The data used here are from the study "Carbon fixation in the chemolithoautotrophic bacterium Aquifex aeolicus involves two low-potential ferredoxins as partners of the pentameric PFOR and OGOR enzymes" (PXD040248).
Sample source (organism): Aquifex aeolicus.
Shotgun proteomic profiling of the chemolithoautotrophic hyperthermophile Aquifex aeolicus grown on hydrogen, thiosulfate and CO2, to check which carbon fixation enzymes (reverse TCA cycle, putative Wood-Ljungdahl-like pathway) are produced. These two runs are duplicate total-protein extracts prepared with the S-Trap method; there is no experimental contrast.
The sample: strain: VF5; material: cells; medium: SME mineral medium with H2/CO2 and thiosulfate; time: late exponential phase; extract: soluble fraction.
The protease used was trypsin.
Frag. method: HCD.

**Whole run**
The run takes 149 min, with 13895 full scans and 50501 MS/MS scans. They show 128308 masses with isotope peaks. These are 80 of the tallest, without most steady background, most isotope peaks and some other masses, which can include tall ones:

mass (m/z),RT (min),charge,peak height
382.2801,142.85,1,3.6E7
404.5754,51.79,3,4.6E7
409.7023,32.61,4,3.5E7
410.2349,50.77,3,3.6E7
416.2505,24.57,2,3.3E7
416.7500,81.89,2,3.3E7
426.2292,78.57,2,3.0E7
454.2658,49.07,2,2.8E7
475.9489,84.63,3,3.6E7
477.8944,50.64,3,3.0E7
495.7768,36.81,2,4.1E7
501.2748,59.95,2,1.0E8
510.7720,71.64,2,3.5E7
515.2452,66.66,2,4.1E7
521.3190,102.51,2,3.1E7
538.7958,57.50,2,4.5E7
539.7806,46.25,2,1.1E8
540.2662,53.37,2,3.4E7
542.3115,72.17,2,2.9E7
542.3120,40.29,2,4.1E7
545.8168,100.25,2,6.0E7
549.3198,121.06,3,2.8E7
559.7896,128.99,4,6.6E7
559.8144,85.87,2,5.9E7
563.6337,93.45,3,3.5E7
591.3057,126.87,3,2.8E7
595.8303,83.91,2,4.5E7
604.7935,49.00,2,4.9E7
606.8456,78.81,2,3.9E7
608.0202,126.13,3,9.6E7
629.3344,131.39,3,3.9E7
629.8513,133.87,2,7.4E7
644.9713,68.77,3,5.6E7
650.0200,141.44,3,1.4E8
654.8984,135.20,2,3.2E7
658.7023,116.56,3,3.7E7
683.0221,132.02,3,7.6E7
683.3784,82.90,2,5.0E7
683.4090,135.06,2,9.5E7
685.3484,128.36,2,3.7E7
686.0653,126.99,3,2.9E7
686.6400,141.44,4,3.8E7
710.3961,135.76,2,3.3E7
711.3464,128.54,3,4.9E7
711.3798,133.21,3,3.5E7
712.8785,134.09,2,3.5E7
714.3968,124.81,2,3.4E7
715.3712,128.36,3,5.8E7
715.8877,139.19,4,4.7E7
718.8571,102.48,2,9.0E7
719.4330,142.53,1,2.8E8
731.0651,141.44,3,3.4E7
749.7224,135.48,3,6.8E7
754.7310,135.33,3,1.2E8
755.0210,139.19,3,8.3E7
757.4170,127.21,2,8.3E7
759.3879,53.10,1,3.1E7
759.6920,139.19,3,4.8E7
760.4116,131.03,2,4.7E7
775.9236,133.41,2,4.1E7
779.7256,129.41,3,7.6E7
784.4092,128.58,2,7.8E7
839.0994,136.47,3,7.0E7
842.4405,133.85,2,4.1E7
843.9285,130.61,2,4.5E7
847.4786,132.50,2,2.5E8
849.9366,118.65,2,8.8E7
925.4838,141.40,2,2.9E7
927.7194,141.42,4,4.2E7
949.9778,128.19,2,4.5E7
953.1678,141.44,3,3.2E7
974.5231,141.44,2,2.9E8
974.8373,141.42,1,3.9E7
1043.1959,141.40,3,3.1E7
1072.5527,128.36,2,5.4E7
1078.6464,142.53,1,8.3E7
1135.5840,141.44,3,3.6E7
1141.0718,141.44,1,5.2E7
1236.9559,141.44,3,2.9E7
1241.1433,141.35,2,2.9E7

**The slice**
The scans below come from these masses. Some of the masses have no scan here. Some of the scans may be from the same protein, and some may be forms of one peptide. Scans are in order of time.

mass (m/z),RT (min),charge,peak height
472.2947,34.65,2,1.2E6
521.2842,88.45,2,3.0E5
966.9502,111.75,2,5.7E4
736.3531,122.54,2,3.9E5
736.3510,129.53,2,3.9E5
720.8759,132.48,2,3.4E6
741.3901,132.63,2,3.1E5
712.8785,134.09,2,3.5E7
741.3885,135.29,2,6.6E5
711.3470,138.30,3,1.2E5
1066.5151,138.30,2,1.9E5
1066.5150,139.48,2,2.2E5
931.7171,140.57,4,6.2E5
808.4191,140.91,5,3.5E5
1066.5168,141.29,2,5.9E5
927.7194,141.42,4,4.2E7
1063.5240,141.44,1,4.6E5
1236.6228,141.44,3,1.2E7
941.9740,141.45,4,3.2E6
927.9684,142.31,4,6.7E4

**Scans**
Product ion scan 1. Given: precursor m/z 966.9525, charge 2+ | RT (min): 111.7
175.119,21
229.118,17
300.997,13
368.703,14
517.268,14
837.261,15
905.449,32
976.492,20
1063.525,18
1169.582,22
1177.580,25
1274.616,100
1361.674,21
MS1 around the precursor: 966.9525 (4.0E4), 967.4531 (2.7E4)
Proposed sequence: LDVEDSPNSAGSMID(+57.02)AVR
Assignment confidence: toss-up, 55%
Alternative assignments: LDVEDSPNSAGSM(+57.02)IDAVR, long shot, 15%
Same sequence; the site is what is uncertain.
Protein: Myo-inositol-1-phosphate synthase GAPDH-like domain-containing protein (aq_1763, O67641), if the peptide is right
Ions assigned (first sequence): y1 175.12, b2 229.12, y4 517.27, y8 905.45, y9 976.49, y10 1063.53, y11 1177.58, y12 1274.62, y13 1361.67

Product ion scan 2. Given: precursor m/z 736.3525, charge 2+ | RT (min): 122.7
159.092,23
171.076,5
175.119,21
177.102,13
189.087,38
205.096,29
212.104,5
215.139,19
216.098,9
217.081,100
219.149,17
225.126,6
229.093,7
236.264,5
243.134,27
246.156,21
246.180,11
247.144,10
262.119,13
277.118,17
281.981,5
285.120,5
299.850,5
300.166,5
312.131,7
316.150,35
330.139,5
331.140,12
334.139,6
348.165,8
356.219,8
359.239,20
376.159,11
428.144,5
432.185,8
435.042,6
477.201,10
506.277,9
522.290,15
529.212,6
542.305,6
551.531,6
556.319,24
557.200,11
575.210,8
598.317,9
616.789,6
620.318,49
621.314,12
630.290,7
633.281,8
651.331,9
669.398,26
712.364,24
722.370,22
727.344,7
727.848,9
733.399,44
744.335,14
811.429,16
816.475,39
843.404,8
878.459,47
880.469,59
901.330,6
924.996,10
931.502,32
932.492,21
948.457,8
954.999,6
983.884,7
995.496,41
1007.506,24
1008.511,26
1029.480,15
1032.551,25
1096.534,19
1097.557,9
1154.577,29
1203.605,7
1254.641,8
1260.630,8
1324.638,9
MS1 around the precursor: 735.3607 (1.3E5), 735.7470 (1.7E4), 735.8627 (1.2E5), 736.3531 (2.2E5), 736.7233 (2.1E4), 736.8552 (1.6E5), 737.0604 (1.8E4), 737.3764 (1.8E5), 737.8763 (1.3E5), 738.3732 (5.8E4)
Proposed sequence: FGGNTDFLNM(+15.99)LAR
Assignment confidence: near certain, 99%
Protein: Myo-inositol-1-phosphate synthase GAPDH-like domain-containing protein (aq_1763, O67641)
Ions assigned: y1 175.12, a2 177.10, b2 205.10, int GGN 229.09, y2 246.16, b3 262.12, int GGNT 330.14, a4 348.17, y3 359.24, b4 376.16, b5 477.20, y4 506.28, y5-CH4SO 556.32, b6-NH3 575.21, y5 620.32, precursor-H2O²⁺ 727.34, precursor-NH3²⁺ 727.85, y6 733.40, y7-CH4SO 816.48, y7 880.47, y8-CH4SO 931.50, y8 995.50, y9-CH4SO 1032.55, y9 1096.53, y11-CH4SO 1203.61, y12-CH4SO 1260.63, y12 1324.64

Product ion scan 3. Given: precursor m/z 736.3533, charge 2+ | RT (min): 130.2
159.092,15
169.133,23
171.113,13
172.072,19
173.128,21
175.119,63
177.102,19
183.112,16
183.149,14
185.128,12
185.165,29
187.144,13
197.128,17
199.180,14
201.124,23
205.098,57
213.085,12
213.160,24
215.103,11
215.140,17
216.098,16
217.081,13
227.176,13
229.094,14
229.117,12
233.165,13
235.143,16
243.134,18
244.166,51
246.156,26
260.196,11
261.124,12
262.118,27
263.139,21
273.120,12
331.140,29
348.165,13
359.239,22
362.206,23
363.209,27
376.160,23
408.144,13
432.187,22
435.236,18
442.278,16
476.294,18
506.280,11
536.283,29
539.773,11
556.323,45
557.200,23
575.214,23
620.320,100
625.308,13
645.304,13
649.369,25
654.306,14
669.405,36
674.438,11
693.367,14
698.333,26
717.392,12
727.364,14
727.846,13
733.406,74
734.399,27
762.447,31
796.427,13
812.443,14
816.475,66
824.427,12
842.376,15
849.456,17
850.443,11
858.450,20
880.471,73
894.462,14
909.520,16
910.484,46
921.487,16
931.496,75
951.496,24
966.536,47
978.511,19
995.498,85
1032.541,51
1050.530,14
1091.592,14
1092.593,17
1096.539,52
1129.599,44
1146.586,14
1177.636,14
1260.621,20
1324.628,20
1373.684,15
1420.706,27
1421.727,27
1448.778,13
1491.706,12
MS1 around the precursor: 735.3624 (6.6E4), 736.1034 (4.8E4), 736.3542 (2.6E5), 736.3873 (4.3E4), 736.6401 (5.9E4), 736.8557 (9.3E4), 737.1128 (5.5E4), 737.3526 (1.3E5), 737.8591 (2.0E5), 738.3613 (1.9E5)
The same precursor as scan 2, but 8 min later. The peaks in common include scan 2's y3, y4, y5, y6, y7, y8, y9 and y12.
Proposed sequence: FGGNTDFLNM(+15.99)LAR
Assignment confidence: near certain, 99%
Protein: Myo-inositol-1-phosphate synthase GAPDH-like domain-containing protein (aq_1763, O67641)
Ions assigned: y1 175.12, a2 177.10, b2 205.10, int GGN 229.09, y2 246.16, b3 262.12, int GNT 273.12, a4 348.17, y3 359.24, b4 376.16, y4-CH4SO 442.28, y4 506.28, y9-H2O²⁺ 539.77, y5-CH4SO 556.32, b6-NH3 575.21, y5 620.32, y11-H2O²⁺ 625.31, y12-NH3²⁺ 654.31, y6-CH4SO 669.41, precursor-NH3²⁺ 727.85, y6 733.41, y7-CH4SO 816.48, y7 880.47, y8-CH4SO 931.50, y8 995.50, y9-CH4SO 1032.54, y9 1096.54, y10-CH4SO 1146.59, y12 1324.63

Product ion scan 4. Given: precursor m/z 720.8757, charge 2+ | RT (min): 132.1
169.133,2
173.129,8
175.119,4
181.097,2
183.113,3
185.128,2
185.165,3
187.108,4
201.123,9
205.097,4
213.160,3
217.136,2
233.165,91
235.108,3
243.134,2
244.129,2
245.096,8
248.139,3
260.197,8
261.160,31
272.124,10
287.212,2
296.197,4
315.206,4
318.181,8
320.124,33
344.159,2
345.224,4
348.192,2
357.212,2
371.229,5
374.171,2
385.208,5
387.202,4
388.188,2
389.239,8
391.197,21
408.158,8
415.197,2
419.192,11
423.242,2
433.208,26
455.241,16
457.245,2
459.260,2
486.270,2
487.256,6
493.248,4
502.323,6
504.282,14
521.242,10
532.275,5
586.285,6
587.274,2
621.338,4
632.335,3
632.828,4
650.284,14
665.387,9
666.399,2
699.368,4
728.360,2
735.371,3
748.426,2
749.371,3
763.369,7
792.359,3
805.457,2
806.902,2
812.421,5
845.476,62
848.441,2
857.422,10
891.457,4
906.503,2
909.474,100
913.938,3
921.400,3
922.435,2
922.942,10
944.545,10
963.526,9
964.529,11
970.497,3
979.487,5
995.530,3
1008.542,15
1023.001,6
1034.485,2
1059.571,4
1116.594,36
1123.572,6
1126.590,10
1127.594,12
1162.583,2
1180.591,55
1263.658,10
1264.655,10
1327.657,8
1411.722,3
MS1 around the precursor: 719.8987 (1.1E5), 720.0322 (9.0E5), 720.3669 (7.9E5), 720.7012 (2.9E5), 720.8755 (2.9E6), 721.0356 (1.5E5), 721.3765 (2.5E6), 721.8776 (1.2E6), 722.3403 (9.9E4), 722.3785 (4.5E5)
Proposed sequence: LFGDVPM(+15.99)YIELK
Assignment confidence: near certain, 99%
Protein: Myo-inositol-1-phosphate synthase GAPDH-like domain-containing protein (aq_1763, O67641)
Ions assigned: int FG 205.10, a2 233.17, int IE 243.13, int PM(+15.99) 245.10, y2 260.20, b2 261.16, int GDV 272.12, b3 318.18, int FGD 320.12, y3-H2O 371.23, y3 389.24, int PM(+15.99)Y 408.16, b4-H2O 415.20, int FGDV 419.19, y7-CH4SO²⁺ 423.24, b4 433.21, y7²⁺ 455.24, y4 502.32, a5 504.28, int PM(+15.99)YI 521.24, b5 532.28, int PM(+15.99)YIE 650.28, y5 665.39, y6-CH4SO 748.43, int PM(+15.99)YIEL 763.37, y6 812.42, y7-CH4SO 845.48, y7-H2O 891.46, y7 909.47, y8-CH4SO 944.55, y8 1008.54, y9-CH4SO 1059.57, y10-CH4SO 1116.59, y9 1123.57, y10-H2O 1162.58, y10 1180.59, y11-CH4SO 1263.66, y11-CH4SO M+1 1264.66, y11 1327.66

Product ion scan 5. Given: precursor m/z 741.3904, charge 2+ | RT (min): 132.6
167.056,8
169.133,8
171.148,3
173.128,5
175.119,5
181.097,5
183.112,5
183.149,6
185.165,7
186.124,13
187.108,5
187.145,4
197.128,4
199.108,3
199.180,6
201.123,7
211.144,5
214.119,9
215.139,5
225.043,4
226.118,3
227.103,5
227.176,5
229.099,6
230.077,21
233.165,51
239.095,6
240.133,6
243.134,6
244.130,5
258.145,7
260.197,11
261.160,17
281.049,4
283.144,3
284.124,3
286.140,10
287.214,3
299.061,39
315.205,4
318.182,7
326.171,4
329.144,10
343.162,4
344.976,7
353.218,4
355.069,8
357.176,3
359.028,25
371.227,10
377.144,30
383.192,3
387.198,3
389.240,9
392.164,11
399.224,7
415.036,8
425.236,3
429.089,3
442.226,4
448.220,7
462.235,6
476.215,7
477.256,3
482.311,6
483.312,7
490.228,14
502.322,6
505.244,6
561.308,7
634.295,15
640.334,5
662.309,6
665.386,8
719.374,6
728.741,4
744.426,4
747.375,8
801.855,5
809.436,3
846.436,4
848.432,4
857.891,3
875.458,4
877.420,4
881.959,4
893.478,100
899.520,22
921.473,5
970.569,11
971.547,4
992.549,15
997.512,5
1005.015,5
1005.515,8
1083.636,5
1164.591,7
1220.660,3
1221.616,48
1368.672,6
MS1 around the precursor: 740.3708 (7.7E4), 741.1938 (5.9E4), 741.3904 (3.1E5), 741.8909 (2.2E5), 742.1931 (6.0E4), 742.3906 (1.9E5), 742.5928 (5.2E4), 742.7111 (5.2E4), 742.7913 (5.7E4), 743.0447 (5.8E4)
Compared with scan 4, the neutral mass is about 41.03 Da heavier. Recurring here: scan 4's b2, b3, y2, y3, y4 and y5. Shifted by that mass: that scan's y9 to 1164.59, y10 to 1221.62, y11 to 1368.67.
Proposed sequence: LFGD(+57.02)VPMYIELK
Assignment confidence: very likely, 90%
Protein: Myo-inositol-1-phosphate synthase GAPDH-like domain-containing protein (aq_1763, O67641)
Ions assigned: a2 233.17, y2 260.20, b2 261.16, b3 318.18, int GD(+57.02)V 329.14, y3-H2O 371.23, int FGD(+57.02) 377.14, y3 389.24, int PMY 392.16, a4 462.24, int FGD(+57.02)V 476.22, b4 490.23, y4 502.32, int PMYI 505.24, y5 665.39, int PMYIEL 747.38, y7-H2O 875.46, y7 893.48, y8 992.55, y9 1164.59, y10 1221.62, y11 1368.67

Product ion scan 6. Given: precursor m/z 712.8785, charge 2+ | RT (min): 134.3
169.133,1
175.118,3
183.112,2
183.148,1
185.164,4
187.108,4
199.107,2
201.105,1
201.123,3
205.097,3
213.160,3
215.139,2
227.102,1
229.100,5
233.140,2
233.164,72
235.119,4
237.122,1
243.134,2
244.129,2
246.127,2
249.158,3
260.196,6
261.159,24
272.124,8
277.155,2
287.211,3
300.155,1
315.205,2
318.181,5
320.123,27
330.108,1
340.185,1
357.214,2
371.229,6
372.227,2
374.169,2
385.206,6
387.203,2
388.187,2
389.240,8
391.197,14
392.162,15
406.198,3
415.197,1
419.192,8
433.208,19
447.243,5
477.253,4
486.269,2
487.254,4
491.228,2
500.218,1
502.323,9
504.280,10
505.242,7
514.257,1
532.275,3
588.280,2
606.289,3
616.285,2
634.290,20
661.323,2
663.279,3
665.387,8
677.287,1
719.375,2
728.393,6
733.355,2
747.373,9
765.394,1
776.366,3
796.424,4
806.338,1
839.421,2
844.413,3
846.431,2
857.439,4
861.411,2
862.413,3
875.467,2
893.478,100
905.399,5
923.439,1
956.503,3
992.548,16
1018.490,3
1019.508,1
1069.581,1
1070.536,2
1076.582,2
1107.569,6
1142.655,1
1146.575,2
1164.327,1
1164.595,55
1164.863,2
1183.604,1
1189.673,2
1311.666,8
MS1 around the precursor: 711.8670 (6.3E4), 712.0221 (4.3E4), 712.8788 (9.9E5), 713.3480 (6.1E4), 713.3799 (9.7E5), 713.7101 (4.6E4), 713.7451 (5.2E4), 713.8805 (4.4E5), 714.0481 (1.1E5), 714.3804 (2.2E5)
Relative to scan 5, the neutral mass is about 57.02 Da lighter. The peaks in common include that scan's b2, b3, y2, y3, y4, y5, y7 and y8. Moved by the same mass: that scan's b4 to 433.21, y9 to 1107.57, y10 to 1164.60, y11 to 1311.67.
Proposed sequence: LFGDVPMYIELK
Assignment confidence: near certain, 99%
Protein: Myo-inositol-1-phosphate synthase GAPDH-like domain-containing protein (aq_1763, O67641)
Ions assigned: int PM-CO 201.11, int FG 205.10, int IE-CO 215.14, int PM 229.10, a2 233.16, int IE 243.13, int YI-CO 249.16, y2 260.20, b2 261.16, int GDV 272.12, int YI 277.16, b3 318.18, int FGD 320.12, y3-H2O 371.23, int YIE-H2O 388.19, y3 389.24, int PMY 392.16, int YIE 406.20, b4-H2O 415.20, int FGDV 419.19, b4 433.21, y7²⁺ 447.24, int VPMY 491.23, y4 502.32, a5 504.28, b5 532.28, int PMYIE 634.29, y5 665.39, int PMYIEL 747.37, y6 796.42, y7-H2O 875.47, y7 893.48, b8 923.44, y8 992.55, y9 1107.57, y10-H2O 1146.58, y10 1164.60, y11 1311.67

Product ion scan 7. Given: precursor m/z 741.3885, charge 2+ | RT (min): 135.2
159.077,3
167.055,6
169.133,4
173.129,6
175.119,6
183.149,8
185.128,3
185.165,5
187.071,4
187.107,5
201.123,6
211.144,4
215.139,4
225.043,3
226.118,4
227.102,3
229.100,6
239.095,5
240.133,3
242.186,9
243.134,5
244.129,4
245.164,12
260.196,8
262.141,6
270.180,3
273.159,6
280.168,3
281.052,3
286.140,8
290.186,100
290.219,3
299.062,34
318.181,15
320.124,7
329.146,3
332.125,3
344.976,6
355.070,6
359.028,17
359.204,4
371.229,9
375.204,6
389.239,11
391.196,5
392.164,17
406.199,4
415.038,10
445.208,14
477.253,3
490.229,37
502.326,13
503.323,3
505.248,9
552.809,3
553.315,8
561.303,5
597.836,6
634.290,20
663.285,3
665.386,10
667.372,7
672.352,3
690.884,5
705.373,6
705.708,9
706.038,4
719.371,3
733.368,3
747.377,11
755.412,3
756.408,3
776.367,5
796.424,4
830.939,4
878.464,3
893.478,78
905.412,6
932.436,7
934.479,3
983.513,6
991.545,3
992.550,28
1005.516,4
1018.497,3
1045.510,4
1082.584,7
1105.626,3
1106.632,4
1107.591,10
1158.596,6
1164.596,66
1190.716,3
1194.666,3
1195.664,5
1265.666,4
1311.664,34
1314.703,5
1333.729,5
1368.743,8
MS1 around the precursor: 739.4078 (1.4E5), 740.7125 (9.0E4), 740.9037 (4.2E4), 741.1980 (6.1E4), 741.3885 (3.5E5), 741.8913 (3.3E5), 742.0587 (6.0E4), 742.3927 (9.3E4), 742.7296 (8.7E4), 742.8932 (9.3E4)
The same precursor as scan 5, but 3 min later. A modification may sit on another residue here, which would move the fragments between the two sites. The peaks in common include that scan's b4, y2, y3, y4, y5, y7 and y8.
Proposed sequence: (+57.02)-LFGDVPMYIELK
Assignment confidence: very likely, 90%
Protein: Myo-inositol-1-phosphate synthase GAPDH-like domain-containing protein (aq_1763, O67641)
Ions assigned: int IE-CO 215.14, int PM 229.10, y2-H2O 242.19, int IE 243.13, y2 260.20, a2 290.19, b2 318.18, int FGD 320.12, y3-H2O 371.23, b3 375.20, y3 389.24, int PMY 392.16, int YIE 406.20, b4 490.23, y4 502.33, int PMYI 505.25, int PMYIE 634.29, y5 665.39, int PMYIEL 747.38, y6 796.42, y7 893.48, y8 992.55, y10 1164.60, y11 1311.66

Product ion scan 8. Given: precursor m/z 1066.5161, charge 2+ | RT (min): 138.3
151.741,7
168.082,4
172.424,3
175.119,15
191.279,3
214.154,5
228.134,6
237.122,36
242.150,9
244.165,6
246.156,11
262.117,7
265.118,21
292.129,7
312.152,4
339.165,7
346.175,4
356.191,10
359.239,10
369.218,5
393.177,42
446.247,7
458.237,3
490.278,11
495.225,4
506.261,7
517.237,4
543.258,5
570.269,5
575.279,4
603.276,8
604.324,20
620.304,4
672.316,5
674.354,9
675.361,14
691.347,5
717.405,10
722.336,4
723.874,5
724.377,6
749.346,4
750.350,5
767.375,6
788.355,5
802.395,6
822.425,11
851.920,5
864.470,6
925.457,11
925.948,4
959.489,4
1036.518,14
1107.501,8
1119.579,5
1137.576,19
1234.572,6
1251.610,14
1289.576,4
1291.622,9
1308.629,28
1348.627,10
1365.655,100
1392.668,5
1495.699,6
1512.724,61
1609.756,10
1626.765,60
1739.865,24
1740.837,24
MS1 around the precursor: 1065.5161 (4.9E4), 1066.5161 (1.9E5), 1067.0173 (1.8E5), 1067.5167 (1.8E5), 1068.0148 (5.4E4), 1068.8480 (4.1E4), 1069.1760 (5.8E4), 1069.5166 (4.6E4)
Relative to scan 3, this peptide measures about 660.33 Da heavier. The peaks in common include that scan's y1, y2 and y3.
Proposed sequence: TYQLNFGGNTD(+57.02)FLNMLAR
Assignment confidence: very likely, 90%
Protein: Myo-inositol-1-phosphate synthase GAPDH-like domain-containing protein (aq_1763, O67641)
Ions assigned: y1 175.12, int QL-CO 214.15, int LN 228.13, a2 237.12, int QL 242.15, y2 246.16, int NF 262.12, b2 265.12, int YQ 292.13, int QLN 356.19, y3 359.24, b3 393.18, y4 490.28, b4 506.26, b5-NH3 603.28, y5 604.32, b5 620.30, y6 717.41, b6-NH3 750.35, b6 767.38, y7 864.47, y16-H2O²⁺ 925.46, y16-NH3²⁺ 925.95, y8 1036.52, y9 1137.58, y10-NH3 1234.57, y10 1251.61, y11-NH3 1291.62, y11 1308.63, y12-NH3 1348.63, y12 1365.66, y13-NH3 1495.70, y13 1512.72, y14-NH3 1609.76, y14 1626.77, y15 1739.87

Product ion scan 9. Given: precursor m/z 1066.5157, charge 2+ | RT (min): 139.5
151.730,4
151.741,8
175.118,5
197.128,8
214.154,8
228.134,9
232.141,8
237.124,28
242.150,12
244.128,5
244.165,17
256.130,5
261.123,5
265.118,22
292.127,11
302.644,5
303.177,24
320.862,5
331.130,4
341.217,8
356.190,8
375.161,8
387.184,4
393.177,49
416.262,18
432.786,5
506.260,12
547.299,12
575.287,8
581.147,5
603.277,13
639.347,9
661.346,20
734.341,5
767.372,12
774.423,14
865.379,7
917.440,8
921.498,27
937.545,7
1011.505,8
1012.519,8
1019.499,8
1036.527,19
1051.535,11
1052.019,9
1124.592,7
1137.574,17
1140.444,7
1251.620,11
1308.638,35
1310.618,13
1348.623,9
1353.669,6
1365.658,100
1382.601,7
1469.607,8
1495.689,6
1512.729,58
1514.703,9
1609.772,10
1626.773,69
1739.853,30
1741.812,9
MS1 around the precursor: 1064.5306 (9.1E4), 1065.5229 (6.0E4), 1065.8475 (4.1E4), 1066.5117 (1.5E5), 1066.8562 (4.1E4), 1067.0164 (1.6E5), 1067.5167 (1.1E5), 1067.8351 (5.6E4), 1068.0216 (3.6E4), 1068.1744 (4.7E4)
Proposed sequence: no peptide assigned

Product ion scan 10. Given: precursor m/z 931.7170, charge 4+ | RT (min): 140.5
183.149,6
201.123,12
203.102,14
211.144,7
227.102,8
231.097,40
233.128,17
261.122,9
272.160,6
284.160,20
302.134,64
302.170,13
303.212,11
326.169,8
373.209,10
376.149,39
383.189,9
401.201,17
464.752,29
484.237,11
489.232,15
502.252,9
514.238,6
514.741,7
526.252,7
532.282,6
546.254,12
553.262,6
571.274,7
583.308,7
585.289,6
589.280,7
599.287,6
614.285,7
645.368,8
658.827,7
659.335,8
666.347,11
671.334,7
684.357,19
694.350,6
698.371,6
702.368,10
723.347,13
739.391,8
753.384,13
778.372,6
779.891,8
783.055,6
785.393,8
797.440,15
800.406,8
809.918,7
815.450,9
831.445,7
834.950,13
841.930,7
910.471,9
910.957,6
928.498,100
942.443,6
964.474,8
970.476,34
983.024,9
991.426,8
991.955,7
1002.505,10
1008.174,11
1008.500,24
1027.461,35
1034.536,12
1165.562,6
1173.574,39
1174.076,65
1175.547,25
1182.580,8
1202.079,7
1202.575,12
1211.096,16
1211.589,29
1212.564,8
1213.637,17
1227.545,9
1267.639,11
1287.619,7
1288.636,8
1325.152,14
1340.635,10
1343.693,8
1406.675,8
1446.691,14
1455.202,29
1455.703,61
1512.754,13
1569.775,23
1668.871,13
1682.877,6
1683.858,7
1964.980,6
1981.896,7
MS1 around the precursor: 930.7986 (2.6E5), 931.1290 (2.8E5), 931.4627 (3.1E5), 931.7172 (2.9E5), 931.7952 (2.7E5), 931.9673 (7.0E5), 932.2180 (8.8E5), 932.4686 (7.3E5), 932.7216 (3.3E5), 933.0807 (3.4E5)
Proposed sequence: TEAVTSLLPYDLGW(+15.99)ENVHIGPSDWVPWLNDRK
Assignment confidence: likely, 70%
Protein: Myo-inositol-1-phosphate synthase GAPDH-like domain-containing protein (aq_1763, O67641), if the peptide is right
Ions assigned: int LP-CO 183.15, int VT 201.12, a2 203.10, int LP 211.14, b2 231.10, int PY-CO 233.13, int PY 261.12, int AVT 272.16, int TSL-H2O 284.16, b3 302.13, int TSL 302.17, y2 303.21, a4 373.21, int PYD 376.15, b4-H2O 383.19, b4 401.20, y7²⁺ 464.75, b5-H2O 484.24, int LPYD 489.23, b5 502.25, y4 532.28, int PYDLG 546.25, b6-H2O 571.27, b6 589.28, y5 645.37, b7-H2O 684.36, b7 702.37, y13²⁺ 785.39, b8-H2O 797.44, b8 815.45, y6 831.45, y14²⁺ 841.93, y15²⁺ 910.47, y7 928.50, y24³⁺ 970.48, y25³⁺ 1008.17, y17-NH3²⁺ 1008.50, y19-H2O²⁺ 1173.57, y19-NH3²⁺ 1174.08, y19²⁺ 1182.58, y20-H2O²⁺ 1202.08, y20-NH3²⁺ 1202.58, y20²⁺ 1211.10, y20²⁺ M+1 1211.59, y9 1213.64, y21²⁺ 1267.64, y22²⁺ 1325.15, b24-NH3²⁺ 1340.64, y23²⁺ 1406.68, y24-NH3²⁺ 1446.69, y24²⁺ 1455.20, y24²⁺ M+1 1455.70, y12 1512.75, y13 1569.78, y14 1682.88

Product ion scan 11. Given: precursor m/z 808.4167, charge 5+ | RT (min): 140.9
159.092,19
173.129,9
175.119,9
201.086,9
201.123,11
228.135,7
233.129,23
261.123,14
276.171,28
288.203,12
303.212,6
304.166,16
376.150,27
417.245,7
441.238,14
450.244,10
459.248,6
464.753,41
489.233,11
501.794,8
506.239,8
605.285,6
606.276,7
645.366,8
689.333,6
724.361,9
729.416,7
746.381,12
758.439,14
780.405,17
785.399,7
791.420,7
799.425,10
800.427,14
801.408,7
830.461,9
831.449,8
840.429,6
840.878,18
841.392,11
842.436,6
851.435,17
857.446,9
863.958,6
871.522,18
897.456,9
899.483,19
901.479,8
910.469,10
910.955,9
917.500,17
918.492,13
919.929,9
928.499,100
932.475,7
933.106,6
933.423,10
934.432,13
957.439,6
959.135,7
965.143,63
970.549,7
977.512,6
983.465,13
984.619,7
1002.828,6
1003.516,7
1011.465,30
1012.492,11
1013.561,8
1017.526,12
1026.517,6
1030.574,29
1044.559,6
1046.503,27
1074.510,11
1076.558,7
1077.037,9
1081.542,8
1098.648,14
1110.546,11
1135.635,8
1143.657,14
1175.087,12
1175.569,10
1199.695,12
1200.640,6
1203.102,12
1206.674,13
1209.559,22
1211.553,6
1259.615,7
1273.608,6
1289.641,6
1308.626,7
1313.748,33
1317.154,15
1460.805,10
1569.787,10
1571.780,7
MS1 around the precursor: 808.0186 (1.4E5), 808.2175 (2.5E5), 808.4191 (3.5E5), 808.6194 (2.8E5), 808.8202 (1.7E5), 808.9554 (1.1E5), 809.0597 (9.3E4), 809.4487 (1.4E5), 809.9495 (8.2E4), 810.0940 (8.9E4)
Proposed sequence: ISKTEAVTSLLPYDLGWENVHIGPSDWVPWLNDRK via the M+2 peak
Assignment confidence: very likely, 90%
Protein: Myo-inositol-1-phosphate synthase GAPDH-like domain-containing protein (aq_1763, O67641)
Ions assigned: imm. W 159.09, a2 173.13, b2 201.12, y2 303.21, int PYD 376.15, b9-H2O²⁺ 450.24, b9²⁺ 459.25, y7²⁺ 464.75, int LPYD 489.23, y5 645.37, b7 729.42, y13²⁺ 785.40, b8 830.46, y6 831.45, b9-H2O 899.48, y15²⁺ 910.47, b9 917.50, y7 928.50, y24³⁺ 965.14, y25³⁺ 1002.83, b10-NH3 1013.56, b10 1030.57, y18²⁺ 1081.54, b11 1143.66, y20²⁺ 1203.10, y21²⁺ 1259.62, y22-NH3²⁺ 1308.63, y22²⁺ 1317.15, y13 1569.79

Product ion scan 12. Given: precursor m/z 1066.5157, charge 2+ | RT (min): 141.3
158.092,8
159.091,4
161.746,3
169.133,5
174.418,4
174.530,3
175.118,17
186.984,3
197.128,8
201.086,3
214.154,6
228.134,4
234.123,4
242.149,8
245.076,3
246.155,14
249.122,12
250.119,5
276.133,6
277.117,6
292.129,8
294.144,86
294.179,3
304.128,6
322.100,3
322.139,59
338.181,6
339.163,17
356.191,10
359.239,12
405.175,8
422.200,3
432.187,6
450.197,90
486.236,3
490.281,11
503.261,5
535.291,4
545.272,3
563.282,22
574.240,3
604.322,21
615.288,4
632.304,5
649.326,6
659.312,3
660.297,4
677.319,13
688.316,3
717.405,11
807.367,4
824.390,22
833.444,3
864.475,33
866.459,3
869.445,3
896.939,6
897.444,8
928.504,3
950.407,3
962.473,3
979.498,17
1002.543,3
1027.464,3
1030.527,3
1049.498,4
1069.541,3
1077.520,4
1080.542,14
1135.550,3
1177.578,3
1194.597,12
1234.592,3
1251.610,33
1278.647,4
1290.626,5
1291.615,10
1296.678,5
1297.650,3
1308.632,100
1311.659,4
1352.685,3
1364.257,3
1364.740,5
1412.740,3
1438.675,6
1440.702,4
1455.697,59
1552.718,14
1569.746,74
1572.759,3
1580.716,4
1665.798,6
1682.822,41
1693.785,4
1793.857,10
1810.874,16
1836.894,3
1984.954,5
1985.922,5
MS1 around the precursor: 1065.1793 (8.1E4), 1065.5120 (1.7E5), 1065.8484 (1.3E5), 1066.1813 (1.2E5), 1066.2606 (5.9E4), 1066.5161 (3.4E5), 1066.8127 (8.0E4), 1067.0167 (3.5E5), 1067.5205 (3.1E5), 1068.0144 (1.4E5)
Same precursor as scan 8, but 3 min later. A modification may sit on another residue here, which would move the fragments between the two sites. The peaks in common include scan 8's y1, y2, y3, y4, y5, y6 and y7.
Proposed sequence: (+57.02)-TYQLNFGGNTDFLNMLAR
Assignment confidence: toss-up, 55%
Protein: Myo-inositol-1-phosphate synthase GAPDH-like domain-containing protein (aq_1763, O67641), if the peptide is right
Ions assigned: y1-NH3 158.09, y1 175.12, int QL-CO 214.15, int LN 228.13, int QL 242.15, y2 246.16, int YQ 292.13, a2 294.14, b2-H2O 304.13, b2 322.14, int QLN 356.19, y3 359.24, a3 422.20, b3-H2O 432.19, b3 450.20, y4 490.28, int QLNF 503.26, b4-H2O 545.27, b4 563.28, y5 604.32, a5 649.33, b5-H2O 659.31, b5-NH3 660.30, b5 677.32, y6 717.41, b6-NH3 807.37, b6 824.39, y7 864.48, y16-H2O²⁺ 896.94, y16-H2O²⁺ M+1 897.44, y8-NH3 962.47, y8 979.50, y9 1080.54, y10 1194.60, y11-NH3 1234.59, y11 1251.61, y12-H2O 1290.63, y12-NH3 1291.62, y12 1308.63, y13-NH3 1438.68, y13 1455.70, y14-NH3 1552.72, y14 1569.75, y15-NH3 1665.80, y15 1682.82, y16-NH3 1793.86, y16 1810.87

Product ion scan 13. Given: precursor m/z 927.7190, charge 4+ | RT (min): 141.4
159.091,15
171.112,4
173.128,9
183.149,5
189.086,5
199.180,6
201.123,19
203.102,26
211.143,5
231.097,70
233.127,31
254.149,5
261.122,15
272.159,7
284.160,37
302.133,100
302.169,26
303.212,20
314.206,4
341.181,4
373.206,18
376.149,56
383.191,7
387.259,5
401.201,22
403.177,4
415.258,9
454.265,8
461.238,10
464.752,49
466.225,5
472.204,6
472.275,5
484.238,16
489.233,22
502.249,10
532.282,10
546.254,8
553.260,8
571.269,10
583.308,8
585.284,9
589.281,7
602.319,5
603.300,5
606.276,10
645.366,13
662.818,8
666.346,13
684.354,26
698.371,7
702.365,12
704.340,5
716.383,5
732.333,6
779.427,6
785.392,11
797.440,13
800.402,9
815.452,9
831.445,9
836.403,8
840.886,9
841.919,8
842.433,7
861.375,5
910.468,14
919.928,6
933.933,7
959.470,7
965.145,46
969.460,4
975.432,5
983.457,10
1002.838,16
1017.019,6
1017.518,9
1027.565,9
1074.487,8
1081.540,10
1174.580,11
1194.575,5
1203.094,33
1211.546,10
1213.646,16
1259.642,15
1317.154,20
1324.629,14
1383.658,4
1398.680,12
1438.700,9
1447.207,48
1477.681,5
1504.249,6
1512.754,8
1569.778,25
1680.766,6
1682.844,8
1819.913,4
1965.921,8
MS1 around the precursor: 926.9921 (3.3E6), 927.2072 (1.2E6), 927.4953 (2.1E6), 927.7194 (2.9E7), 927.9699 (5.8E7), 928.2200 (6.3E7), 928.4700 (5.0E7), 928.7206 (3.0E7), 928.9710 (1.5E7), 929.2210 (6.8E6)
Proposed sequence: TEAVTSLLPYDLGWENVHIGPSDWVPWLNDRK
Assignment confidence: near certain, 99%
Protein: Myo-inositol-1-phosphate synthase GAPDH-like domain-containing protein (aq_1763, O67641)
Ions assigned: imm. W 159.09, int AV 171.11, int VT-CO 173.13, int LP-CO 183.15, int TS 189.09, int VT 201.12, a2 203.10, int LP 211.14, b2 231.10, int PY-CO 233.13, int AVT-H2O 254.15, int PY 261.12, int AVT 272.16, int TSL-H2O 284.16, b3 302.13, int TSL 302.17, y2 303.21, int SLL 314.21, a4 373.21, int PYD 376.15, b4-H2O 383.19, b4 401.20, int TSLL 415.26, y7²⁺ 464.75, b5-H2O 484.24, int LPYD 489.23, b5 502.25, y4 532.28, int PYDLG 546.25, b6-H2O 571.27, b6 589.28, y5 645.37, b7-H2O 684.35, b7 702.37, int PYDLGW 732.33, y13²⁺ 785.39, b8-H2O 797.44, b8 815.45, y6 831.45, y15²⁺ 910.47, y24³⁺ 965.15, y25³⁺ 1002.84, y17²⁺ 1017.02, y17²⁺ M+1 1017.52, y8 1027.57, y18²⁺ 1081.54, y19²⁺ 1174.58, y20-NH3²⁺ 1194.58, y20²⁺ 1203.09, y9 1213.65, y21²⁺ 1259.64, y22²⁺ 1317.15, y23²⁺ 1398.68, y24-NH3²⁺ 1438.70, y24²⁺ 1447.21, y12 1512.75, y13 1569.78, y15 1819.91

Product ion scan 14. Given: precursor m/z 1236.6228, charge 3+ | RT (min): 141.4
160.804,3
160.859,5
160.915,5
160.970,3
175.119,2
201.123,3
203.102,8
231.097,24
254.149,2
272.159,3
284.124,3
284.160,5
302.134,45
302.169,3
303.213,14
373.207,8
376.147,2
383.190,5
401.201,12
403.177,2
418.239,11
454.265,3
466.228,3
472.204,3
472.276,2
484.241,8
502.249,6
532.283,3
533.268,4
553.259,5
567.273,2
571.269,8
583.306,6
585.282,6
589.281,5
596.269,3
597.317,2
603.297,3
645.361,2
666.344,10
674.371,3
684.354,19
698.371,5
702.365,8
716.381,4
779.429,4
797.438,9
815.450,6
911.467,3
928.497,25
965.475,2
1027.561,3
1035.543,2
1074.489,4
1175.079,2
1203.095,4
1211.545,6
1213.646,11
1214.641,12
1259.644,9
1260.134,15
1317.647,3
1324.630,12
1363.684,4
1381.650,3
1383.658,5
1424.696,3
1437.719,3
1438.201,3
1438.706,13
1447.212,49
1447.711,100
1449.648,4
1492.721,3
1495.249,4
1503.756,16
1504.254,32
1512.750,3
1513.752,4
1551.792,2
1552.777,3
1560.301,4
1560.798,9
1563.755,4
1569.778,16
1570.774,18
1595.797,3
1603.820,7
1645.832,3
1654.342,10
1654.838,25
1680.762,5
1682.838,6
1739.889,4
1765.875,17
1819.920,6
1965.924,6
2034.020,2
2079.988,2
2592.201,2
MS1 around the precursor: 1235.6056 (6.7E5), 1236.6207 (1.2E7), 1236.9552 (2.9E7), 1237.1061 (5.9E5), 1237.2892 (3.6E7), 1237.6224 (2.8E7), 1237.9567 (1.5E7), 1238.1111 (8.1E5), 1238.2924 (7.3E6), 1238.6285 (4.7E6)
Same neutral mass as scan 13, in a different charge state and at about the same time. Recurring here: scan 13's y8, y9, y12, y13, y15, y20²⁺, y21²⁺ and y24²⁺.
Proposed sequence: TEAVTSLLPYDLGWENVHIGPSDWVPWLNDRK
Assignment confidence: near certain, 99%
Protein: Myo-inositol-1-phosphate synthase GAPDH-like domain-containing protein (aq_1763, O67641)
Ions assigned: int VT 201.12, a2 203.10, b2 231.10, int AVT-H2O 254.15, int AVT 272.16, b3-H2O 284.12, int TSL-H2O 284.16, b3 302.13, int TSL 302.17, y2 303.21, a4 373.21, int PYD 376.15, b4-H2O 383.19, b4 401.20, y3 418.24, b5-H2O 484.24, b5 502.25, y4 532.28, b6-H2O 571.27, b6 589.28, y5 645.36, a7 674.37, b7-H2O 684.35, b7 702.37, b8-H2O 797.44, b8 815.45, y7-NH3 911.47, y7 928.50, y8 1027.56, y20²⁺ 1203.10, y9 1213.65, y9 M+1 1214.64, y21²⁺ 1259.64, y24-H2O²⁺ 1438.20, y24-NH3²⁺ 1438.71, y24²⁺ 1447.21, y24²⁺ M+1 1447.71, y25-NH3²⁺ 1495.25, y25²⁺ 1503.76, y25²⁺ M+1 1504.25, y12 1512.75, y12 M+1 1513.75, y26²⁺ 1560.30, y26²⁺ M+1 1560.80, y13 1569.78, y13 M+1 1570.77, y27²⁺ 1603.82, y28²⁺ 1654.34, y28²⁺ M+1 1654.84, y15 1819.92

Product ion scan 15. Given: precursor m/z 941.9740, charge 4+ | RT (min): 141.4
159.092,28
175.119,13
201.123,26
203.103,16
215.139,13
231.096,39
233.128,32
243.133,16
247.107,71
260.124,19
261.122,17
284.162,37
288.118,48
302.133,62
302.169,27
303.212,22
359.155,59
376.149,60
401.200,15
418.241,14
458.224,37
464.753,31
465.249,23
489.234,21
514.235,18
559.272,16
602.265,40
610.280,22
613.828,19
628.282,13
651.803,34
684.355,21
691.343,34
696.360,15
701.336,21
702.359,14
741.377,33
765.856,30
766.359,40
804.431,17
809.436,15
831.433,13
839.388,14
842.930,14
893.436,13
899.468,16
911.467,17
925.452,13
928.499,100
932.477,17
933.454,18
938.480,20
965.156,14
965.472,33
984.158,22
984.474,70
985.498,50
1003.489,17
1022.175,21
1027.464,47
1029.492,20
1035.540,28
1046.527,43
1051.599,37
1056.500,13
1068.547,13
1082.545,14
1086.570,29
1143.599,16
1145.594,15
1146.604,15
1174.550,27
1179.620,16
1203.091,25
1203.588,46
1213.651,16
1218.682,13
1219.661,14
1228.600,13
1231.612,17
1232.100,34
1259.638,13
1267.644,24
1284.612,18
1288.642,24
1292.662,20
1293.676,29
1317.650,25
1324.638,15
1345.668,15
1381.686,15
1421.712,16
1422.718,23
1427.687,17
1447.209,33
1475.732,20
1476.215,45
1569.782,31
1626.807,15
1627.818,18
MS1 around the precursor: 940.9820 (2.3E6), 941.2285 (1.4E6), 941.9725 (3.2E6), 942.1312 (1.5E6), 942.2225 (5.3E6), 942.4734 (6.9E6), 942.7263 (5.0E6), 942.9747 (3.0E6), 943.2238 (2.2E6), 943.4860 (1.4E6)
Proposed sequence: (+57.02)-TEAVTSLLPYDLGWENVHIGPSDWVPWLNDRK
Assignment confidence: long shot, 35%
Protein: Myo-inositol-1-phosphate synthase GAPDH-like domain-containing protein (aq_1763, O67641), if the peptide is right
Ions assigned: imm. W 159.09, a2 260.12, int TSL-H2O 284.16, b2 288.12, int TSL 302.17, y2 303.21, b3 359.16, int PYD 376.15, int EAVT 401.20, y3 418.24, b4 458.22, y7²⁺ 464.75, int LPYD 489.23, b5 559.27, b7-H2O 741.38, y7-NH3 911.47, y7 928.50, y20²⁺ 1203.09, y20²⁺ M+1 1203.59, y9 1213.65, y21²⁺ 1259.64, y24²⁺ 1447.21, y13 1569.78

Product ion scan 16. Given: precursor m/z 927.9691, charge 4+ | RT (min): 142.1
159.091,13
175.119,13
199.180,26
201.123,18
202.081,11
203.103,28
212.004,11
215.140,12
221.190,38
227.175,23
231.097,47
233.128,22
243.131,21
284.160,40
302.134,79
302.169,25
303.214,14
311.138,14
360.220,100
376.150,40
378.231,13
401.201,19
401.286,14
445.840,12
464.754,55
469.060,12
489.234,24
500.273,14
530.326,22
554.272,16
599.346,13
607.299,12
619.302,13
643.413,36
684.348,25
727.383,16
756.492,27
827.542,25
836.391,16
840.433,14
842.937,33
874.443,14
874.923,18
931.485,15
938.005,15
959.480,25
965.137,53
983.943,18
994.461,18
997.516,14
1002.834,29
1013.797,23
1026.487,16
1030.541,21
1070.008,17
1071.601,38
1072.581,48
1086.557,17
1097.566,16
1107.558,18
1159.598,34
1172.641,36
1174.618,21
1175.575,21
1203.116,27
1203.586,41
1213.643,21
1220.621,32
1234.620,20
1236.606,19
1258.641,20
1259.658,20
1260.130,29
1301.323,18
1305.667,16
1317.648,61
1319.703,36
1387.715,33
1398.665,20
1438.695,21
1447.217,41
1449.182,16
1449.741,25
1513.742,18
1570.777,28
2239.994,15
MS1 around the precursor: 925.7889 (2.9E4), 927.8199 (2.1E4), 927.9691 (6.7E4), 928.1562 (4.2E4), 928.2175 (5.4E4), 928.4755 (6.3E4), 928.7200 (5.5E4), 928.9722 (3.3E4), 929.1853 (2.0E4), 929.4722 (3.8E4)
Proposed sequence: TEAVTSLLPYDLGWENVHIGPSDWVPWLNDRK via the M+1 peak
Assignment confidence: toss-up, 45%
Alternative assignments: TEAVTSLLPYDLGWEN(+0.98)VHIGPSDWVPWLNDRK, toss-up, 40%
The extra dalton could be deamidation or an isotope peak.
Protein: Myo-inositol-1-phosphate synthase GAPDH-like domain-containing protein (aq_1763, O67641)
Ions assigned (first sequence): imm. W 159.09, a2 203.10, b2 231.10, int TSL-H2O 284.16, b3 302.13, int TSL 302.17, y2 303.21, int PYD 376.15, b4 401.20, y7²⁺ 464.75, int LPYD 489.23, b7-H2O 684.35, y24³⁺ 965.14, y25³⁺ 1002.83, y9 1213.64, y23²⁺ 1398.67, y24-NH3²⁺ 1438.70, y24²⁺ 1447.22

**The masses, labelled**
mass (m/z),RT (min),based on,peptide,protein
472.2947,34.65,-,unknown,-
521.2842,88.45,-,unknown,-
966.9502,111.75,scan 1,LDVEDSPNSAGSMID(+57.02)AVR (uncertain),"Myo-inositol-1-phosphate synthase GAPDH-like domain-containing protein (O67641), if the peptide is right"
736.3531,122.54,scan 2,FGGNTDFLNM(+15.99)LAR,Myo-inositol-1-phosphate synthase GAPDH-like domain-containing protein (O67641)
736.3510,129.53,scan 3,FGGNTDFLNM(+15.99)LAR,Myo-inositol-1-phosphate synthase GAPDH-like domain-containing protein (O67641)
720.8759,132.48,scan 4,LFGDVPM(+15.99)YIELK,Myo-inositol-1-phosphate synthase GAPDH-like domain-containing protein (O67641)
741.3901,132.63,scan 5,LFGD(+57.02)VPMYIELK,Myo-inositol-1-phosphate synthase GAPDH-like domain-containing protein (O67641)
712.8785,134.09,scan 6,LFGDVPMYIELK,Myo-inositol-1-phosphate synthase GAPDH-like domain-containing protein (O67641)
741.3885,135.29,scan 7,(+57.02)-LFGDVPMYIELK,Myo-inositol-1-phosphate synthase GAPDH-like domain-containing protein (O67641)
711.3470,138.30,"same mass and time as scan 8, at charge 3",TYQLNFGGNTD(+57.02)FLNMLAR,Myo-inositol-1-phosphate synthase GAPDH-like domain-containing protein (O67641)
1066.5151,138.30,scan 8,TYQLNFGGNTD(+57.02)FLNMLAR,Myo-inositol-1-phosphate synthase GAPDH-like domain-containing protein (O67641)
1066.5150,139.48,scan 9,unknown,-
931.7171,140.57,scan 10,TEAVTSLLPYDLGW(+15.99)ENVHIGPSDWVPWLNDRK (uncertain),"Myo-inositol-1-phosphate synthase GAPDH-like domain-containing protein (O67641), if the peptide is right"
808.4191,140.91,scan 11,ISKTEAVTSLLPYDLGWENVHIGPSDWVPWLNDRK via the M+2 peak,Myo-inositol-1-phosphate synthase GAPDH-like domain-containing protein (O67641)
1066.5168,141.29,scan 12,(+57.02)-TYQLNFGGNTDFLNMLAR (uncertain),"Myo-inositol-1-phosphate synthase GAPDH-like domain-containing protein (O67641), if the peptide is right"
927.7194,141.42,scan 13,TEAVTSLLPYDLGWENVHIGPSDWVPWLNDRK,Myo-inositol-1-phosphate synthase GAPDH-like domain-containing protein (O67641)
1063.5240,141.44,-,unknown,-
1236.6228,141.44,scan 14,TEAVTSLLPYDLGWENVHIGPSDWVPWLNDRK,Myo-inositol-1-phosphate synthase GAPDH-like domain-containing protein (O67641)
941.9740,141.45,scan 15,(+57.02)-TEAVTSLLPYDLGWENVHIGPSDWVPWLNDRK (only a guess),"Myo-inositol-1-phosphate synthase GAPDH-like domain-containing protein (O67641), if the peptide is right"
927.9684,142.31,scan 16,TEAVTSLLPYDLGWENVHIGPSDWVPWLNDRK via the M+1 peak (uncertain),Myo-inositol-1-phosphate synthase GAPDH-like domain-containing protein (O67641)

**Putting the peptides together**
- Scans 2, 3, 4, 5, 6, 7, 8, 11, 13, 14 and 16: 5 peptides of Myo-inositol-1-phosphate synthase GAPDH-like domain-containing protein (aq_1763, O67641). These scans cover residues 218-235, 243-277 and 287-298 of its 364 residues. Scans 1, 10, 12 and 15 may belong here too.